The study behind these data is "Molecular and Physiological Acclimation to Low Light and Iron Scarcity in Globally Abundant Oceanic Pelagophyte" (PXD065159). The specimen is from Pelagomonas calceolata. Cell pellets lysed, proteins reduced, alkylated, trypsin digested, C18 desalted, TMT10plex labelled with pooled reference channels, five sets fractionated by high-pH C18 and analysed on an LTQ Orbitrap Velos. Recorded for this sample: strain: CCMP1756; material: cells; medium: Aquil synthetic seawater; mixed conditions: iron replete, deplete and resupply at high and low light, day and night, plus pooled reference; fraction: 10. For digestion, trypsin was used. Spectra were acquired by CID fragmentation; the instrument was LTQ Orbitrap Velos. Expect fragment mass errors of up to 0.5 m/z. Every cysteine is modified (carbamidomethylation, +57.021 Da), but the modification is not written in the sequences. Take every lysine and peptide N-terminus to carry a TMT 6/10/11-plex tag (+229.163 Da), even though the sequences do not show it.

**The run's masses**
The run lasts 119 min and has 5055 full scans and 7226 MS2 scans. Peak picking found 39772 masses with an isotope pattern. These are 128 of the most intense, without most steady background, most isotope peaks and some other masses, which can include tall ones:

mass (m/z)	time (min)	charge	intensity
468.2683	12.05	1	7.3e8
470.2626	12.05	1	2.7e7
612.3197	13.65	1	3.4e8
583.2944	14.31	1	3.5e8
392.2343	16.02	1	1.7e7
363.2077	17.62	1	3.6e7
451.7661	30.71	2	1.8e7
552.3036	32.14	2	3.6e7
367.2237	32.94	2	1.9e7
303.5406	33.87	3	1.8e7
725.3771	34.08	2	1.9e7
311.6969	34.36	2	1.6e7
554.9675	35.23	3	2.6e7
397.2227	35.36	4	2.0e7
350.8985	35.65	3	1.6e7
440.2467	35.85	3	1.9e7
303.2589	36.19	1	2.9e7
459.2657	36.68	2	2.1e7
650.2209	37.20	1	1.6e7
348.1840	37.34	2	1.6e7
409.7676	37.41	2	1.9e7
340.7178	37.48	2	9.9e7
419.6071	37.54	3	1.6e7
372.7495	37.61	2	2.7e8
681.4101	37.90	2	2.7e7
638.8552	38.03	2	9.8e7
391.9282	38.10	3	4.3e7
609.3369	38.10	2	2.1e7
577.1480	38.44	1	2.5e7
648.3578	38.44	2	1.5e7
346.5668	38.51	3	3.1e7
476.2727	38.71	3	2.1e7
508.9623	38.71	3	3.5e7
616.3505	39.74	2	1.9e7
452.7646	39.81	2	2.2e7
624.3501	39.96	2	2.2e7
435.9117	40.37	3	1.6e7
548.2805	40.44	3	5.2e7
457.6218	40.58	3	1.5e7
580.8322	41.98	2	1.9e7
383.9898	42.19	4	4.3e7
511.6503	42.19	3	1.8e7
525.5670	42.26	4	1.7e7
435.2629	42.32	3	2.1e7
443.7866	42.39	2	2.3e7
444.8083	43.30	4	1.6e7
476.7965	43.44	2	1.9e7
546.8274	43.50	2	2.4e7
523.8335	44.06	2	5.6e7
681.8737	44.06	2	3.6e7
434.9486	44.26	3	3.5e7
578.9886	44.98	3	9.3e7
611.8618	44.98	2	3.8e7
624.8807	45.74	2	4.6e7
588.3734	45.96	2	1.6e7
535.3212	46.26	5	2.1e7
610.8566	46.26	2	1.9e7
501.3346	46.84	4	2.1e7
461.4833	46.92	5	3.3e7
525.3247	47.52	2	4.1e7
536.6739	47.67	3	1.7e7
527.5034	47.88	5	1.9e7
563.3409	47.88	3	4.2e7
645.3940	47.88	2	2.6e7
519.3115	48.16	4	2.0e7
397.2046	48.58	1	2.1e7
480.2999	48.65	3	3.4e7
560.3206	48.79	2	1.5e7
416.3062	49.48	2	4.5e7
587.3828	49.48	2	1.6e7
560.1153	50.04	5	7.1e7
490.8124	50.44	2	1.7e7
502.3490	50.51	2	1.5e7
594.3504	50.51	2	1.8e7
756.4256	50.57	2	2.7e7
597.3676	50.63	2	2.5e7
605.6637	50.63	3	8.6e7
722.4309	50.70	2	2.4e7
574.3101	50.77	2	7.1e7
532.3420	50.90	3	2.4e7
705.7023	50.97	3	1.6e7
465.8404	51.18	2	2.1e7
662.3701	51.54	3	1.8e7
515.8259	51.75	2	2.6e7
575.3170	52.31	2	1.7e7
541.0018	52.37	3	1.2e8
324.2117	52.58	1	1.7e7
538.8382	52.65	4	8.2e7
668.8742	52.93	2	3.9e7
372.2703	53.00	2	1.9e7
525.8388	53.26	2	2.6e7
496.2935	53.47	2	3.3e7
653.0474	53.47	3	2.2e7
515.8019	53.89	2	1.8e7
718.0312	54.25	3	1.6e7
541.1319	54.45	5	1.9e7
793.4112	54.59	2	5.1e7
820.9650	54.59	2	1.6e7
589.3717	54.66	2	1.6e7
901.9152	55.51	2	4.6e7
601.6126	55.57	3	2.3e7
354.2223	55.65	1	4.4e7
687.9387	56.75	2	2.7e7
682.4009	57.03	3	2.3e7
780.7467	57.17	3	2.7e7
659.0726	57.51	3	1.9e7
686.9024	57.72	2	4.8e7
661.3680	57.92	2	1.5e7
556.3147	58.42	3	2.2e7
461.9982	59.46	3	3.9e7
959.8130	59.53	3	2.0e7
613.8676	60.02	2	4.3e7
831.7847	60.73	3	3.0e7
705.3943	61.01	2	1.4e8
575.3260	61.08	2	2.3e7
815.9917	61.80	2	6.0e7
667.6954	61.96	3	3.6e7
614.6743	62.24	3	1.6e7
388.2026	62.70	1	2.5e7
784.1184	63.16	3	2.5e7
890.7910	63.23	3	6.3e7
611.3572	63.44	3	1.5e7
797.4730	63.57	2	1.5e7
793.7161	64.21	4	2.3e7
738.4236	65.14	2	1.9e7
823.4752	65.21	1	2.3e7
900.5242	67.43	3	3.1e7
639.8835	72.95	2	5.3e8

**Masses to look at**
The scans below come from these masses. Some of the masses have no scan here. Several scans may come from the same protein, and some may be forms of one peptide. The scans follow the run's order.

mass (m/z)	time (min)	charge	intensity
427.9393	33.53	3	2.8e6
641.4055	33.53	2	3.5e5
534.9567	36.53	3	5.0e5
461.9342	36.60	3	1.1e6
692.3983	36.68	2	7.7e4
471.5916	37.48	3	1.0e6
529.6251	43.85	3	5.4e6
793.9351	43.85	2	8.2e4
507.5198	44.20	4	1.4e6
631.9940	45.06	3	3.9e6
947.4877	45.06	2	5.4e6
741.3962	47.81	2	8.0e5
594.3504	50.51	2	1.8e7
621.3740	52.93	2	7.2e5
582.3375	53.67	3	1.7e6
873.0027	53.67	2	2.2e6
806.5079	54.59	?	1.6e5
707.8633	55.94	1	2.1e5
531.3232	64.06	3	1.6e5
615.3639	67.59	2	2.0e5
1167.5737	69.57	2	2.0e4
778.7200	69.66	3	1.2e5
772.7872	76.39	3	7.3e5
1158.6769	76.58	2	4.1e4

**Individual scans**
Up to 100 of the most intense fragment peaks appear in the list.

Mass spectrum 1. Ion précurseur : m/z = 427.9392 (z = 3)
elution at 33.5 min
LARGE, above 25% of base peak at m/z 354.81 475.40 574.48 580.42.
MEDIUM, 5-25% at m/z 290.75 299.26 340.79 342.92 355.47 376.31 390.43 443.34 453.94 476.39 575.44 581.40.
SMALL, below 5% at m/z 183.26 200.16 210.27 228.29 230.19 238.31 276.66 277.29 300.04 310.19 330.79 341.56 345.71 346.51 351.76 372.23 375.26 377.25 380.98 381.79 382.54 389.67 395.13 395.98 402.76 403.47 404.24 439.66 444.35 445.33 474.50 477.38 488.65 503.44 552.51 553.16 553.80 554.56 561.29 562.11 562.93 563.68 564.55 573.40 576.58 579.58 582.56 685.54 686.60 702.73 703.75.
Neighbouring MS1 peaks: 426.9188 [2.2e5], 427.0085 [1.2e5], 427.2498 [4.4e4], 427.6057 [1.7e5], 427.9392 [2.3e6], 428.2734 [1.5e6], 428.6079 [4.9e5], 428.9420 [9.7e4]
Peak annotations:
376.31	y1
475.40	y2
238.31	y2^2
574.48	y3
372.23	b2
443.34	b3
580.42	b4
290.75	b4^2
354.81	b5^2
404.24	b6^2
453.94	b7^2
685.54	y4-NH3
377.25	y1 isotope
444.35	b3 isotope
476.39	y2 isotope
575.44	y3 isotope
581.40	b4 isotope
686.60	y4-NH3 isotope
Putative IDs:
1. AAAHQVVK 99%
From: Uncharacterized protein (PECAL_4P08240, A0A8J2WZB5)

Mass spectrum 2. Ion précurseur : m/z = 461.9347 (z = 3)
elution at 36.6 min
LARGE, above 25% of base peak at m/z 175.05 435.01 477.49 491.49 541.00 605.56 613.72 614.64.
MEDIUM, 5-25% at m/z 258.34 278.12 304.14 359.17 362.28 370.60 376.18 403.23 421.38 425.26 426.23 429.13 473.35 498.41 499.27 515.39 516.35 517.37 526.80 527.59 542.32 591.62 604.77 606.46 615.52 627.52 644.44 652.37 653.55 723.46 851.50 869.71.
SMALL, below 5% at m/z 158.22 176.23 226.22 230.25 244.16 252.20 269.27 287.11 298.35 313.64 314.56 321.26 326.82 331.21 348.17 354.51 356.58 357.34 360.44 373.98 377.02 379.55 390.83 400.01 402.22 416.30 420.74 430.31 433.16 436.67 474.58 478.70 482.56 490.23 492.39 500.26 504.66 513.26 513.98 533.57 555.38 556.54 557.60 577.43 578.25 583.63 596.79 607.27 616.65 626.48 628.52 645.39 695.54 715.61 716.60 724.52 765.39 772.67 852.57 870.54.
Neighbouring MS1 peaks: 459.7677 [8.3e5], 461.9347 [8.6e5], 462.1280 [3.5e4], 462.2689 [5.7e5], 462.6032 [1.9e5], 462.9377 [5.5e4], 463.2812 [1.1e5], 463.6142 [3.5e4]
Peak annotations:
175.05	y1
304.14	y2
403.23	y3
516.35	y4
644.44	y5
359.17	b1
515.39	b2
258.34	b2^2
435.01	b6^2
491.49	b7^2
541.00	b8^2
605.56	b9^2
652.37	b4-NH3
331.21	a1
498.41	b2-NH3 or y4-H2O
517.37	y4 isotope
645.39	y5 isotope
Putative IDs:
1. ERPGAQLVER 99%
From: Uncharacterized protein (PECAL_5P17460, A0A8J2SUF4)

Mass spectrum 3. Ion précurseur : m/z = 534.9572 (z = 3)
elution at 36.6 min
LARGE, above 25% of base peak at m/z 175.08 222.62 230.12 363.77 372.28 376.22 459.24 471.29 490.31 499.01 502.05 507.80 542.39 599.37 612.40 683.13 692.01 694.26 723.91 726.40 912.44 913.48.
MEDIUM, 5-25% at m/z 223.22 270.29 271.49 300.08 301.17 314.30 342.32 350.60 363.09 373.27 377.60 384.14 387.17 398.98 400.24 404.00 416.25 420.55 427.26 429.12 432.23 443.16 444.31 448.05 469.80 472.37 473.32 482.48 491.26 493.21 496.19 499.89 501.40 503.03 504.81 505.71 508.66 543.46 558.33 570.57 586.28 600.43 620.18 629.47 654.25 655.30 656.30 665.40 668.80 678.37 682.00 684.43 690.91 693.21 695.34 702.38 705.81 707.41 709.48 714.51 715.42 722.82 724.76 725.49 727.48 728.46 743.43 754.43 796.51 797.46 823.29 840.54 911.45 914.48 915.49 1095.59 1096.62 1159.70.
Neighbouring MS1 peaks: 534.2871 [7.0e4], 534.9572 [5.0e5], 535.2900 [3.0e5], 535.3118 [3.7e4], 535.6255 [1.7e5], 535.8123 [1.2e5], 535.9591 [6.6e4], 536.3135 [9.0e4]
Peak annotations:
175.08	y1
444.31	y3
222.62	y3^2
743.43	y6
301.17	b1
400.24	b2
471.29	b3
542.39	b4
599.37	b5
1159.70	b10
314.30	y2-NH3
427.26	y3-NH3
705.81	b12-H2O^2
372.28	a2 or y6^2
472.37	b3 isotope
543.46	b4 isotope
600.43	b5 isotope
Putative IDs:
1. AVAAGM(ox)NPSDLRR 99%
From: Uncharacterized protein (PECAL_4P08240, A0A8J2WZB5)

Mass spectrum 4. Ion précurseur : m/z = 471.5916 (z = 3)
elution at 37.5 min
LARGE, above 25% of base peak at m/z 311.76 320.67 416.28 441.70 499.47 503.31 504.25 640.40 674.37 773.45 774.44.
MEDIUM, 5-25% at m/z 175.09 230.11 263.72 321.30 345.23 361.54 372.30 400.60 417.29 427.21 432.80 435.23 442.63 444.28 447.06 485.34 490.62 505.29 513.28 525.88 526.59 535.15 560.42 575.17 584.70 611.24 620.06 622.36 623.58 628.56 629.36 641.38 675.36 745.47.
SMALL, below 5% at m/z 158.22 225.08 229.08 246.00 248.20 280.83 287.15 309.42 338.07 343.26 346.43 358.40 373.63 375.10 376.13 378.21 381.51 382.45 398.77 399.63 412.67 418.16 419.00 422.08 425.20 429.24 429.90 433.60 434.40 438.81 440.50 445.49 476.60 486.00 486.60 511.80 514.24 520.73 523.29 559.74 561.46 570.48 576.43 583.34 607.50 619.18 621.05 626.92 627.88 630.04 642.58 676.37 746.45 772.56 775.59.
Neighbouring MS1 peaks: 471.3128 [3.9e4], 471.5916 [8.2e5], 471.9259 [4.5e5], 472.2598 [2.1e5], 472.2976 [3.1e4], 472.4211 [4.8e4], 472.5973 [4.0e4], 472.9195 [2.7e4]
Peak annotations:
175.09	y1
345.23	y3
416.28	y4
503.31	y5
640.40	y6
320.67	y6^2
287.15	b1
560.42	b3
674.37	b5
773.45	b6
499.47	b8^2
535.15	b9^2
584.70	b10^2
620.06	b11^2
485.34	y5-H2O
622.36	y6-H2O
311.76	y6-H2O^2
525.88	b9-H2O^2
372.30	a2
417.29	y4 isotope
504.25	y5 isotope
641.38	y6 isotope
675.36	b5 isotope
774.44	b6 isotope
Putative IDs:
1. GLCGGVHSAVAR 99%
From: ATP synthase subunit gamma, mitochondrial (PCAL00307_LOCUS1382, A0A7S3ZKM2)

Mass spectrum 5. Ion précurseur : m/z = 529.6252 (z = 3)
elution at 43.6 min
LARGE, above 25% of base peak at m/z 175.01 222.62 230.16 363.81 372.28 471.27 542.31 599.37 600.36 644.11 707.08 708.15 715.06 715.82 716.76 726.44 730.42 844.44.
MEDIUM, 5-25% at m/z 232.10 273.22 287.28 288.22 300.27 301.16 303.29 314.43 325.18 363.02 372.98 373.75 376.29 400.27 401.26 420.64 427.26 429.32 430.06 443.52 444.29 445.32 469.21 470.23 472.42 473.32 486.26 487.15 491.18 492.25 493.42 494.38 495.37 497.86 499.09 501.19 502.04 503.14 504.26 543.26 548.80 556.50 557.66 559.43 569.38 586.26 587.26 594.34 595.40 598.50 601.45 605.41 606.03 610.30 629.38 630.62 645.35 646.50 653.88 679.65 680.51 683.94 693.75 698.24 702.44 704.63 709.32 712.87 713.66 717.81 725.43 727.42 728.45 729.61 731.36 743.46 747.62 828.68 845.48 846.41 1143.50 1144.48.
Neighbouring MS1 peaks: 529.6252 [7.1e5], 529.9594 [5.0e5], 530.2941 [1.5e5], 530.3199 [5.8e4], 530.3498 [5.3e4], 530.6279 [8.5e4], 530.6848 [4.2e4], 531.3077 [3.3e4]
Compared with scan 3, the neutral mass is about 16.00 Da lighter. The peaks in common include that scan's b1, b2, b4, b5, y1, y3, y3^2 and y6. Moved by the same mass: that scan's b10 to 1143.50.
Peak annotations:
175.01	y1
444.29	y3
222.62	y3^2
743.46	y6
429.32	y7^2
594.34	y11^2
644.11	y12^2
301.16	b1
400.27	b2
542.31	b4
599.37	b5
730.42	b6
844.44	b7
1143.50	b10
707.08	b12^2
427.26	y3-NH3
725.43	y6-H2O
273.22	a1
372.28	a2 or y6^2
471.27	b3 or b8^2
543.26	b4 isotope
600.36	b5 isotope
731.36	b6 isotope
845.48	b7 isotope
1144.48	b10 isotope
Putative IDs:
1. AVAAGMNPSDLRR 99%
From: Uncharacterized protein (PECAL_4P08240, A0A8J2WZB5)

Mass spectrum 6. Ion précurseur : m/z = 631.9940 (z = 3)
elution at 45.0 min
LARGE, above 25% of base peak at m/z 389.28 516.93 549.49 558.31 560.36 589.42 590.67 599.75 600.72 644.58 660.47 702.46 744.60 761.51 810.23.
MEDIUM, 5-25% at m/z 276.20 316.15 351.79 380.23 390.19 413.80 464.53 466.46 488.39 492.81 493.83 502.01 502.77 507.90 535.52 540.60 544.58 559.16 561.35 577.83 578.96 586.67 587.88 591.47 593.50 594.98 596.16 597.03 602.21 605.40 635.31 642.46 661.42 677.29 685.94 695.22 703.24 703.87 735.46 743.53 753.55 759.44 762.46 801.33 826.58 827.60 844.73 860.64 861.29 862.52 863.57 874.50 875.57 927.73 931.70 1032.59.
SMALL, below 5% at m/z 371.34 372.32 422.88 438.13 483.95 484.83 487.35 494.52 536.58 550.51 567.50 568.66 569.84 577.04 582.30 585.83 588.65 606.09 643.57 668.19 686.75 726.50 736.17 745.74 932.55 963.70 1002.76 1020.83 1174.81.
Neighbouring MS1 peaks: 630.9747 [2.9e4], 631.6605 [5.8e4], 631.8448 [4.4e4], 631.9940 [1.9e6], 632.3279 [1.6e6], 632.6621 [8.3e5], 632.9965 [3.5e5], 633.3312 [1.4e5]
Peak annotations:
276.20	y2
389.28	y3
488.39	y4
589.42	y5
660.47	y6
761.51	y7
862.52	y8
963.70	y9
597.03	y12^2
560.36	b3
702.46	b5
759.44	b6
874.50	b7
466.46	b8^2
1032.59	b9
516.93	b9^2
703.87	b13^2
753.55	b14^2
810.23	b15^2
860.64	b16^2
371.34	y3-H2O
642.46	y6-H2O
743.53	y7-H2O
587.88	y12-H2O^2
507.90	b9-H2O^2
558.31	b10-H2O^2
644.58	b12-H2O^2
744.60	b14-H2O^2
390.19	y3 isotope
561.35	b3 isotope
643.57	y6-H2O isotope
661.42	y6 isotope
762.46	y7 isotope
863.57	y8 isotope
875.57	b7 isotope
Putative IDs:
1. TNDAAGDGTTTATVLTR 99%
From: Uncharacterized protein (PECAL_4P08240, A0A8J2WZB5)

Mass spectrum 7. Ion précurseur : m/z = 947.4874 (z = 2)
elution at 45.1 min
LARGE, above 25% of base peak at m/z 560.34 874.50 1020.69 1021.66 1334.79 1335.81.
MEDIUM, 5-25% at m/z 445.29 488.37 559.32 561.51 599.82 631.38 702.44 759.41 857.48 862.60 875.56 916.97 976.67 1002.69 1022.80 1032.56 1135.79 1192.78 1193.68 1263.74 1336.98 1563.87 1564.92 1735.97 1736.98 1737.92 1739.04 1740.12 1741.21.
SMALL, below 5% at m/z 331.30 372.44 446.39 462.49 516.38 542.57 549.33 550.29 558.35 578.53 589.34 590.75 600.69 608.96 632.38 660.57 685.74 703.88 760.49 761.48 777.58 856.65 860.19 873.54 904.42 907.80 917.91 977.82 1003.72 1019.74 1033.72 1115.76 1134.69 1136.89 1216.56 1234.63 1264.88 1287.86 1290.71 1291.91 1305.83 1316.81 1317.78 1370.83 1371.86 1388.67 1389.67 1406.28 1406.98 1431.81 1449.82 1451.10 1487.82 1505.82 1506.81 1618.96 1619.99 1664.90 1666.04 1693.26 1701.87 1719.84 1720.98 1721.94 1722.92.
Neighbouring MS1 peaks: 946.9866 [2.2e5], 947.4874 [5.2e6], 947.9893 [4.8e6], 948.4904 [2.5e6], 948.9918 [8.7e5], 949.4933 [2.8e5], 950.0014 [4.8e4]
Same neutral mass as scan 6, in a different charge state and at about the same time. The peaks in common include that scan's b5, b6, b7, b9, y4, y6, y7 and y8.
Peak annotations:
488.37	y4
660.57	y6
761.48	y7
862.60	y8
1020.69	y10
1135.79	y11
1192.78	y12
1263.74	y13
1334.79	y14
1449.82	y15
1563.87	y16
331.30	b1
445.29	b2
560.34	b3
631.38	b4
702.44	b5
759.41	b6
874.50	b7
1032.56	b9
1234.63	b11
1305.83	b12
1505.82	b14
1618.96	b15
1719.84	b16
1002.69	y10-H2O
1316.81	y14-H2O
1431.81	y15-H2O
857.48	b7-NH3
1216.56	b11-H2O
1388.67	b13-H2O
1389.67	b13-NH3
1487.82	b14-H2O
1701.87	b16-H2O
446.39	b2 isotope
561.51	b3 isotope
760.49	b6 isotope
875.56	b7 isotope
1003.72	y10-H2O isotope
1021.66	y10 isotope
1033.72	b9 isotope
1136.89	y11 isotope
1193.68	y12 isotope
1264.88	y13 isotope
1335.81	y14 isotope
1506.81	b14 isotope
1619.99	b15 isotope
1720.98	b16 isotope
Putative IDs:
1. TNDAAGDGTTTATVLTR 99%
From: Uncharacterized protein (PECAL_4P08240, A0A8J2WZB5)

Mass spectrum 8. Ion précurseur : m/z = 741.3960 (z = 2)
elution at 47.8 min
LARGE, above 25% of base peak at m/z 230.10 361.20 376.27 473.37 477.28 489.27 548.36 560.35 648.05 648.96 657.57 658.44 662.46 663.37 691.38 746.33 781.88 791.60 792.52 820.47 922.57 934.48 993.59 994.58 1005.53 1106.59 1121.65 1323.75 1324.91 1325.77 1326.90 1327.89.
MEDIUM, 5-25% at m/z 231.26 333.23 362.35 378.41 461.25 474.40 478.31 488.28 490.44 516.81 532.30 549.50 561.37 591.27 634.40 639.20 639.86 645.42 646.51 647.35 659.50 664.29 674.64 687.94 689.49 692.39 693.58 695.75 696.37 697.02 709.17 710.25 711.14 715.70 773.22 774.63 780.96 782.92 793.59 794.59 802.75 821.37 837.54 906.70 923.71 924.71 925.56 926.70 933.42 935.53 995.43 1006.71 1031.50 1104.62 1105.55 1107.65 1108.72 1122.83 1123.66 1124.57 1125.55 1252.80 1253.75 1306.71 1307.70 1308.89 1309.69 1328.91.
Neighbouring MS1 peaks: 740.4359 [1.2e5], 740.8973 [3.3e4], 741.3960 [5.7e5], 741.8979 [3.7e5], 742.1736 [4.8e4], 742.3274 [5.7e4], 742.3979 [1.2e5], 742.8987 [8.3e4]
Peak annotations:
376.27	y1
477.28	y2
548.36	y3
662.46	y4
791.60	y5
922.57	y6
993.59	y7
1121.65	y8
361.20	b1
489.27	b2
560.35	b3
691.38	b4
820.47	b5
934.48	b6
1005.53	b7
1106.59	b8
645.42	y4-NH3
488.28	y7-H2O^2
1104.62	y8-NH3
333.23	a1
461.25	a2
532.30	a3
362.35	b1 isotope
478.31	y2 isotope
490.44	b2 isotope
549.50	y3 isotope
663.37	y4 isotope
692.39	b4 isotope
821.37	b5 isotope
923.71	y6 isotope
935.53	b6 isotope
994.58	y7 isotope
1006.71	b7 isotope
1105.55	y8-NH3 isotope
1107.65	b8 isotope
1122.83	y8 isotope
Putative IDs:
1. MQAMENATK 99%
From: ATP synthase subunit gamma, mitochondrial (PCAL00307_LOCUS1382, A0A7S3ZKM2)

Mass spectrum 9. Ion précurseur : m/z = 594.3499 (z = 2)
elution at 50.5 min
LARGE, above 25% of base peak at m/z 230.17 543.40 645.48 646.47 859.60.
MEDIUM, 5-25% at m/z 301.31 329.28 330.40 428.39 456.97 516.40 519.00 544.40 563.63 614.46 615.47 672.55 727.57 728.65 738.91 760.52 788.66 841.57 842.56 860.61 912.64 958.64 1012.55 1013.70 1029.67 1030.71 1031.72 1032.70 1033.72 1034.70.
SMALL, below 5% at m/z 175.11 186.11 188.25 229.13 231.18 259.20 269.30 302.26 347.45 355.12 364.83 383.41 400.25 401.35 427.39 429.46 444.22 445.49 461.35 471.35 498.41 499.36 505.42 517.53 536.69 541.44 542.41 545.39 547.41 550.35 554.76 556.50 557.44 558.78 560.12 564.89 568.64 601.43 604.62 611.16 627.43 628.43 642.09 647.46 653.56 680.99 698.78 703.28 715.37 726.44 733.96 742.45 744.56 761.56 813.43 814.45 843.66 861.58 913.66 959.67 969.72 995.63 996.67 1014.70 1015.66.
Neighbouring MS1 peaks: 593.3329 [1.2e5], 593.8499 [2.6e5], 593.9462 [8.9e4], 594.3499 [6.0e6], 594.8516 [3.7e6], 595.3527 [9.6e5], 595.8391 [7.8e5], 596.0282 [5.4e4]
Peak annotations:
175.11	y1
461.35	y4
645.48	y6
760.52	y7
859.60	y8
329.28	b1
428.39	b2
543.40	b3
614.46	b4
727.57	b5
841.57	b6
912.64	b7
1013.70	b8
259.20	y2-NH3
556.50	y5-H2O
557.44	y5-NH3
627.43	y6-H2O
628.43	y6-NH3
995.63	b8-H2O
996.67	b8-NH3
301.31	a1
429.46	b2 isotope
544.40	b3 isotope
615.47	b4 isotope
646.47	y6 isotope
728.65	b5 isotope
761.56	y7 isotope
860.61	y8 isotope
913.66	b7 isotope
1014.70	b8 isotope
Putative IDs:
1. VVDALNATR 99%
From: Uncharacterized protein (PECAL_4P08240, A0A8J2WZB5)

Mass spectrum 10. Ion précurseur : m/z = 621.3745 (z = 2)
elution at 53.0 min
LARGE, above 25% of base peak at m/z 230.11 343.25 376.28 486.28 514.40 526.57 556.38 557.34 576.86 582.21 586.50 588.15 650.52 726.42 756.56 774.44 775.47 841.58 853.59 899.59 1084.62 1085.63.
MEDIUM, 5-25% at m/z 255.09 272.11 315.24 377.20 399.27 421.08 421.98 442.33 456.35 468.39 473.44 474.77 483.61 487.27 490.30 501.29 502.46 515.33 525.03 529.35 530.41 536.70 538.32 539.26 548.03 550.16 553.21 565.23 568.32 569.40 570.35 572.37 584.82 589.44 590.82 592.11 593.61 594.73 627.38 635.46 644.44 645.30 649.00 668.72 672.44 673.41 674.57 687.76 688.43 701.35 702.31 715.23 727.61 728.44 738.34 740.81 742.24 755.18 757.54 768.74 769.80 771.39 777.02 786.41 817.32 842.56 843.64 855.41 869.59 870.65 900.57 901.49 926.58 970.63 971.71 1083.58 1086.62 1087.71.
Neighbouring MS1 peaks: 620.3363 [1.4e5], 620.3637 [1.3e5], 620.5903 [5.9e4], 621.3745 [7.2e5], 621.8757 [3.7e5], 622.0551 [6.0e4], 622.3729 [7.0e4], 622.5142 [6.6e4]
Peak annotations:
272.11	y2
486.28	y4
672.44	y6
786.41	y7
899.59	y8
343.25	b1
456.35	b2
627.38	b4
756.56	b5
869.59	b6
970.63	b7
315.24	a1
487.27	y4 isotope
757.54	b5 isotope
870.65	b6 isotope
900.57	y8 isotope
971.71	b7 isotope
Putative IDs:
1. IINGELTPR 85%
From: ABC transporter domain-containing protein (PECAL_2P18100, A0A8J2SF73)

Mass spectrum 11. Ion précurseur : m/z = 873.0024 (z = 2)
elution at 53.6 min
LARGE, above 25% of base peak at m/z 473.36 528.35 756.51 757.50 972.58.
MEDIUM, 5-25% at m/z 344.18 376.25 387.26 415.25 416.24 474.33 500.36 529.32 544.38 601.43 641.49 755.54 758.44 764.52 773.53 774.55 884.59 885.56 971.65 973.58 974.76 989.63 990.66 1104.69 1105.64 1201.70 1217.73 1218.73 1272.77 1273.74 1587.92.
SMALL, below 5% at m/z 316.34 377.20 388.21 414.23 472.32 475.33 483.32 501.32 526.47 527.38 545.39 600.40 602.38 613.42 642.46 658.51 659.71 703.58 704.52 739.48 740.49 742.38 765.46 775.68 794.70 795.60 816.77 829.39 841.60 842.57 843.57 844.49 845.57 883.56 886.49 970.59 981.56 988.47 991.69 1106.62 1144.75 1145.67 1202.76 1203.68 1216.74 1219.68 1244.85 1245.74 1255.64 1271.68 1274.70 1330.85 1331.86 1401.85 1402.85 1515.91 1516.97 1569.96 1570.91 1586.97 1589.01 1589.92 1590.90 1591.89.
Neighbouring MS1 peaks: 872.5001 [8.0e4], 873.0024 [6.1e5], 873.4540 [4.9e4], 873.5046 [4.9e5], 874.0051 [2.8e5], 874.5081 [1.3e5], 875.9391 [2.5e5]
Peak annotations:
376.25	y1
473.36	y2
544.38	y3
601.43	y4
764.52	y5
989.63	y7
1104.69	y8
1217.73	y9
1330.85	y10
1401.85	y11
344.18	b1
415.25	b2
528.35	b3
641.49	b4
756.51	b5
884.59	b6
1144.75	b8
1201.70	b9
1272.77	b10
527.38	y3-NH3
843.57	y6-H2O
971.65	y7-H2O
972.58	y7-NH3
739.48	b5-NH3
316.34	a1
387.26	a2
500.36	a3
377.20	y1 isotope
416.24	b2 isotope
474.33	y2 isotope
529.32	b3 isotope
545.39	y3 isotope
602.38	y4 isotope
642.46	b4 isotope
740.49	b5-NH3 isotope
757.50	b5 isotope
765.46	y5 isotope
885.56	b6 isotope
973.58	y7-NH3 isotope
990.66	y7 isotope
1105.64	y8 isotope
1145.67	b8 isotope
1202.76	b9 isotope
1218.73	y9 isotope
1273.74	b10 isotope
1331.86	y10 isotope
1402.85	y11 isotope
Putative IDs:
1. NAILDQPYGAPK 99%
From: Uncharacterized protein (PECAL_4P08240, A0A8J2WZB5)

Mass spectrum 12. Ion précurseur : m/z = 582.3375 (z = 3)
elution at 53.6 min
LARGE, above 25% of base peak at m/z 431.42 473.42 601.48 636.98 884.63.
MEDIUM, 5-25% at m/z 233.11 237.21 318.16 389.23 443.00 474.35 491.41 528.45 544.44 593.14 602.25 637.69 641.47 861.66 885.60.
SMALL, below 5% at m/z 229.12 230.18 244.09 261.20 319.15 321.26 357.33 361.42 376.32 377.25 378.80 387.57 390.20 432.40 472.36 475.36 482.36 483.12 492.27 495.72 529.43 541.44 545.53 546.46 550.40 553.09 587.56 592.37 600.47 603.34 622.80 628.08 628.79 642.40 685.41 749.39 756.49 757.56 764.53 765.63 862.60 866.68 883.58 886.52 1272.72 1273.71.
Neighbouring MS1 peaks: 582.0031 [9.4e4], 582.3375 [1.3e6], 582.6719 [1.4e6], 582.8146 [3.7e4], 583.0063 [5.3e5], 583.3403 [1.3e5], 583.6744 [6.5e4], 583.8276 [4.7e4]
The same neutral mass as scan 11, in a different charge state and at about the same time. The peaks in common include scan 11's b5, b6, b10, y1, y2, y3, y4 and y5.
Peak annotations:
376.32	y1
473.42	y2
237.21	y2^2
544.44	y3
601.48	y4
764.53	y5
861.66	y6
431.42	y6^2
528.45	b3
641.47	b4
756.49	b5
884.63	b6
443.00	b6^2
491.41	b7^2
1272.72	b10
636.98	b10^2
600.47	y9-H2O^2
592.37	b9-H2O^2
628.08	b10-H2O^2
474.35	y2 isotope
529.43	b3 isotope
545.53	y3 isotope
642.40	b4 isotope
757.56	b5 isotope
765.63	y5 isotope
862.60	y6 isotope
885.60	b6 isotope
Putative IDs:
1. NAILDQPYGAPK 99%
From: Uncharacterized protein (PECAL_4P08240, A0A8J2WZB5)

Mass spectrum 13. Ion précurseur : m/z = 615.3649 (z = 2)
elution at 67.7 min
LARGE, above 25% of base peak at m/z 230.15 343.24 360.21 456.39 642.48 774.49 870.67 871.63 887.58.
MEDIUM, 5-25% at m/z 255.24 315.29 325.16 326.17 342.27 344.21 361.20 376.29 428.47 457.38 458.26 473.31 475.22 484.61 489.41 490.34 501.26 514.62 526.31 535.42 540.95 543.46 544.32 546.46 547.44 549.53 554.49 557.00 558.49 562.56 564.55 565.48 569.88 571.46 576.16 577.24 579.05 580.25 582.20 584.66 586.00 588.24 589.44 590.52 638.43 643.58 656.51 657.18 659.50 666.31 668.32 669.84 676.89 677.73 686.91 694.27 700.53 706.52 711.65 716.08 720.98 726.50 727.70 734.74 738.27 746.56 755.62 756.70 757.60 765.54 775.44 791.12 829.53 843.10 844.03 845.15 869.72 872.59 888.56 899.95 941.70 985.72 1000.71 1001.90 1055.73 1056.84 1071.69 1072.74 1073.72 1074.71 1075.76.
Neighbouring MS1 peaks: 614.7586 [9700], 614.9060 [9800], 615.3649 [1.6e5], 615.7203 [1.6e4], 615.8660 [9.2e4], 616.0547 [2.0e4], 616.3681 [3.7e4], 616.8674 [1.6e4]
Peak annotations:
360.21	y3
475.22	y4
588.24	y5
774.49	y6
887.58	y7
343.24	b1
456.39	b2
642.48	b3
755.62	b4
870.67	b5
941.70	b6
1055.73	b7
342.27	y3-H2O
315.29	a1
428.47	a2
361.20	y3 isotope
589.44	y5 isotope
643.58	b3 isotope
775.44	y6 isotope
871.63	b5 isotope
888.56	y7 isotope
1056.84	b7 isotope
Putative IDs:
1. LLWLDANR 99%
From: Strictosidine synthase conserved region domain-containing protein (PECAL_2P17070, A0A8J2WWI6)

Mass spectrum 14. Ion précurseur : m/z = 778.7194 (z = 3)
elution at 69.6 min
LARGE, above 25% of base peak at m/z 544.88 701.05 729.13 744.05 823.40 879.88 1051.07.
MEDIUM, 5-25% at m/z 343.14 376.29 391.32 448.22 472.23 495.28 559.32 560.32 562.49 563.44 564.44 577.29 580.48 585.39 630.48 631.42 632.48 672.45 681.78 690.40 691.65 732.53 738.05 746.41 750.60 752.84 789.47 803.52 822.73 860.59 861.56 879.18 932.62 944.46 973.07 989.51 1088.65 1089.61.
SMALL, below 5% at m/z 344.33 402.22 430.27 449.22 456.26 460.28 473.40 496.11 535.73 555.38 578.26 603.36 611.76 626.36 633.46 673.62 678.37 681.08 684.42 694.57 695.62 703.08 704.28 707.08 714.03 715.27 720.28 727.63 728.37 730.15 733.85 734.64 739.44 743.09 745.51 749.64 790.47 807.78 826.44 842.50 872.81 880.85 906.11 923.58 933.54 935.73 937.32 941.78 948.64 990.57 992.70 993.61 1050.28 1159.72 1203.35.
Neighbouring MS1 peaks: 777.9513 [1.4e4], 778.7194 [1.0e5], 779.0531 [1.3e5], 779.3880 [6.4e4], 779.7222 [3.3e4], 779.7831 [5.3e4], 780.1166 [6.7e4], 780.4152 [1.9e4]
Peak annotations:
391.32	y3
448.22	y4
577.29	y5
690.40	y6
789.47	y7
860.59	y8
603.36	b4
732.53	b5
803.52	b6
932.62	b7
989.51	b8
495.28	b8^2
1088.65	b9
544.88	b9^2
1159.72	b10
580.48	b10^2
681.78	b12^2
738.05	b13^2
823.40	b15^2
879.88	b16^2
944.46	b17^2
729.13	b13-H2O^2
672.45	y6-H2O or b12-H2O^2
449.22	y4 isotope
578.26	y5 isotope
790.47	y7 isotope
861.56	y8 isotope
933.54	b7 isotope
990.57	b8 isotope
1089.61	b9 isotope
Putative IDs:
1. AAACEAEGVADSLAVLEGRES 99%
From: Nucleotide exchange factor Fes1 domain-containing protein (PECAL_2P20380, A0A8J2SKX7)

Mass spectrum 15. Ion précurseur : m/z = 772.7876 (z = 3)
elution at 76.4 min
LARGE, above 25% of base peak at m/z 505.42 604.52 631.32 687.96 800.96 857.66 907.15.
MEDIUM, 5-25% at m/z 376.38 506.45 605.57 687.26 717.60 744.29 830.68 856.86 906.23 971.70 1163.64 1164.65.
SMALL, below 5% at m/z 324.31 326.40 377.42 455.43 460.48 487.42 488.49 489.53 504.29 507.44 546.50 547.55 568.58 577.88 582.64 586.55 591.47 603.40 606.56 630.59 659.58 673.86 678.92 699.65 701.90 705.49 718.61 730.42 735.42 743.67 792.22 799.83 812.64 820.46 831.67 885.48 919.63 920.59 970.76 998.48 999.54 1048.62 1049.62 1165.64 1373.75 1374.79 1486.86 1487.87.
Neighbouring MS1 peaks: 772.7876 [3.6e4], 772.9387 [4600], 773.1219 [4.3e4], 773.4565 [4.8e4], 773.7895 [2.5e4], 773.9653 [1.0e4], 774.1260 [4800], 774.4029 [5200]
Peak annotations:
376.38	y1
505.42	y2
604.52	y3
717.60	y4
830.68	y5
919.63	b6
1048.62	b7
1163.64	b8
1373.75	b10
687.26	b10^2
1486.86	b11
744.29	b11^2
856.86	b13^2
487.42	y2-H2O
586.55	y3-H2O
377.42	y1 isotope
488.49	y2-H2O isotope
506.45	y2 isotope
605.57	y3 isotope
718.61	y4 isotope
831.67	y5 isotope
920.59	b6 isotope
1049.62	b7 isotope
1164.65	b8 isotope
1374.79	b10 isotope
1487.87	b11 isotope
Putative IDs:
1. TQVFDVEDPLILLVEK 99%
From: Uncharacterized protein (PECAL_4P08240, A0A8J2WZB5)

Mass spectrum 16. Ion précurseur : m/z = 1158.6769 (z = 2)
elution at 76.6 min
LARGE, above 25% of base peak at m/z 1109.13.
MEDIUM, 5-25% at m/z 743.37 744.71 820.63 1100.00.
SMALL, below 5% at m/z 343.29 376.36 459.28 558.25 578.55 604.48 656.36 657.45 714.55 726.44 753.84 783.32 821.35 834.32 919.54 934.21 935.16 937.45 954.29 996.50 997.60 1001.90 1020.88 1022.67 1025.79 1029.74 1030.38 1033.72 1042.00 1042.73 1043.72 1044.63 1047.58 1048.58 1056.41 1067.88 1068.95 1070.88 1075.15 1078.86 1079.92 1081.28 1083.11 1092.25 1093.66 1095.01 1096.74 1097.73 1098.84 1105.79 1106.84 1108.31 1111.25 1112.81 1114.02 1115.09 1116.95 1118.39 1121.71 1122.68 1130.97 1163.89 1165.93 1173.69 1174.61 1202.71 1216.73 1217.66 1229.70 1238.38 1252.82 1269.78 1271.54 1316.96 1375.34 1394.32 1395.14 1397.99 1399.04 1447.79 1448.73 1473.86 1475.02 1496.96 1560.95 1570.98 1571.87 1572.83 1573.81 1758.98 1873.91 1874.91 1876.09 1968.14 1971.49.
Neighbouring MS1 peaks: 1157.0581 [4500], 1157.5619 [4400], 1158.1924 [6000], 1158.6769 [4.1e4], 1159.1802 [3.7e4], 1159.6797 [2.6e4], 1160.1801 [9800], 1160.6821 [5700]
Peak annotations:
820.63	b5
919.54	b6
1048.58	b7
1571.87	a12
Putative IDs:
1. TQVFDVEDPLILLVEK 90%
From: Uncharacterized protein (PECAL_4P08240, A0A8J2WZB5)

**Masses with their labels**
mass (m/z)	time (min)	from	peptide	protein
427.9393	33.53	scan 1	AAAHQVVK	Uncharacterized protein (A0A8J2WZB5)
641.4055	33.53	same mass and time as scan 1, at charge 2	AAAHQVVK	Uncharacterized protein (A0A8J2WZB5)
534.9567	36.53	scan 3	AVAAGM(ox)NPSDLRR	Uncharacterized protein (A0A8J2WZB5)
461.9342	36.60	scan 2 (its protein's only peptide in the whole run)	ERPGAQLVER	Uncharacterized protein (A0A8J2SUF4) (rests on one peptide)
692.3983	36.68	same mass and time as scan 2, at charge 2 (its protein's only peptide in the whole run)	ERPGAQLVER	Uncharacterized protein (A0A8J2SUF4) (rests on one peptide)
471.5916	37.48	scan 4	GLCGGVHSAVAR	ATP synthase subunit gamma, mitochondrial (A0A7S3ZKM2)
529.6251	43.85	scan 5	AVAAGMNPSDLRR	Uncharacterized protein (A0A8J2WZB5)
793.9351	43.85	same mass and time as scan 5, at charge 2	AVAAGMNPSDLRR	Uncharacterized protein (A0A8J2WZB5)
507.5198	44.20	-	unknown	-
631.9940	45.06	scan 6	TNDAAGDGTTTATVLTR	Uncharacterized protein (A0A8J2WZB5)
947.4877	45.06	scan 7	TNDAAGDGTTTATVLTR	Uncharacterized protein (A0A8J2WZB5)
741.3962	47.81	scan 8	MQAMENATK	ATP synthase subunit gamma, mitochondrial (A0A7S3ZKM2)
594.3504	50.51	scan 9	VVDALNATR	Uncharacterized protein (A0A8J2WZB5)
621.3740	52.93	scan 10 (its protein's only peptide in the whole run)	IINGELTPR	ABC transporter domain-containing protein (A0A8J2SF73) (rests on one peptide)
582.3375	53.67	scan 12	NAILDQPYGAPK	Uncharacterized protein (A0A8J2WZB5)
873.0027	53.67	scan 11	NAILDQPYGAPK	Uncharacterized protein (A0A8J2WZB5)
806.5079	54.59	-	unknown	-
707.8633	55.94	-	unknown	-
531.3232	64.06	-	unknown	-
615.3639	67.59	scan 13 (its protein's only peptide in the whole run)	LLWLDANR	Strictosidine synthase conserved region domain-containing protein (A0A8J2WWI6) (rests on one peptide)
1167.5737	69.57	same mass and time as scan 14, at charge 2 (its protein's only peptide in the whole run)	AAACEAEGVADSLAVLEGRES	Nucleotide exchange factor Fes1 domain-containing protein (A0A8J2SKX7) (rests on one peptide)
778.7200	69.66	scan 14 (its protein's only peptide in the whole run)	AAACEAEGVADSLAVLEGRES	Nucleotide exchange factor Fes1 domain-containing protein (A0A8J2SKX7) (rests on one peptide)
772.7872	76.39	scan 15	TQVFDVEDPLILLVEK	Uncharacterized protein (A0A8J2WZB5)
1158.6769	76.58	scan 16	TQVFDVEDPLILLVEK	Uncharacterized protein (A0A8J2WZB5)

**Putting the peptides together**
- Scans 1, 3, 5, 6, 7, 9, 11, 12, 15 and 16: 6 peptides of Uncharacterized protein (PECAL_4P08240, A0A8J2WZB5). These scans cover residues 55-66, 99-115, 124-136, 140-147, 228-243 and 414-422 of its 570 residues.
- Scans 4 and 8: 2 peptides of ATP synthase subunit gamma, mitochondrial (PCAL00307_LOCUS1382, A0A7S3ZKM2). These scans cover residues 175-186 and 327-335 of its 371 residues.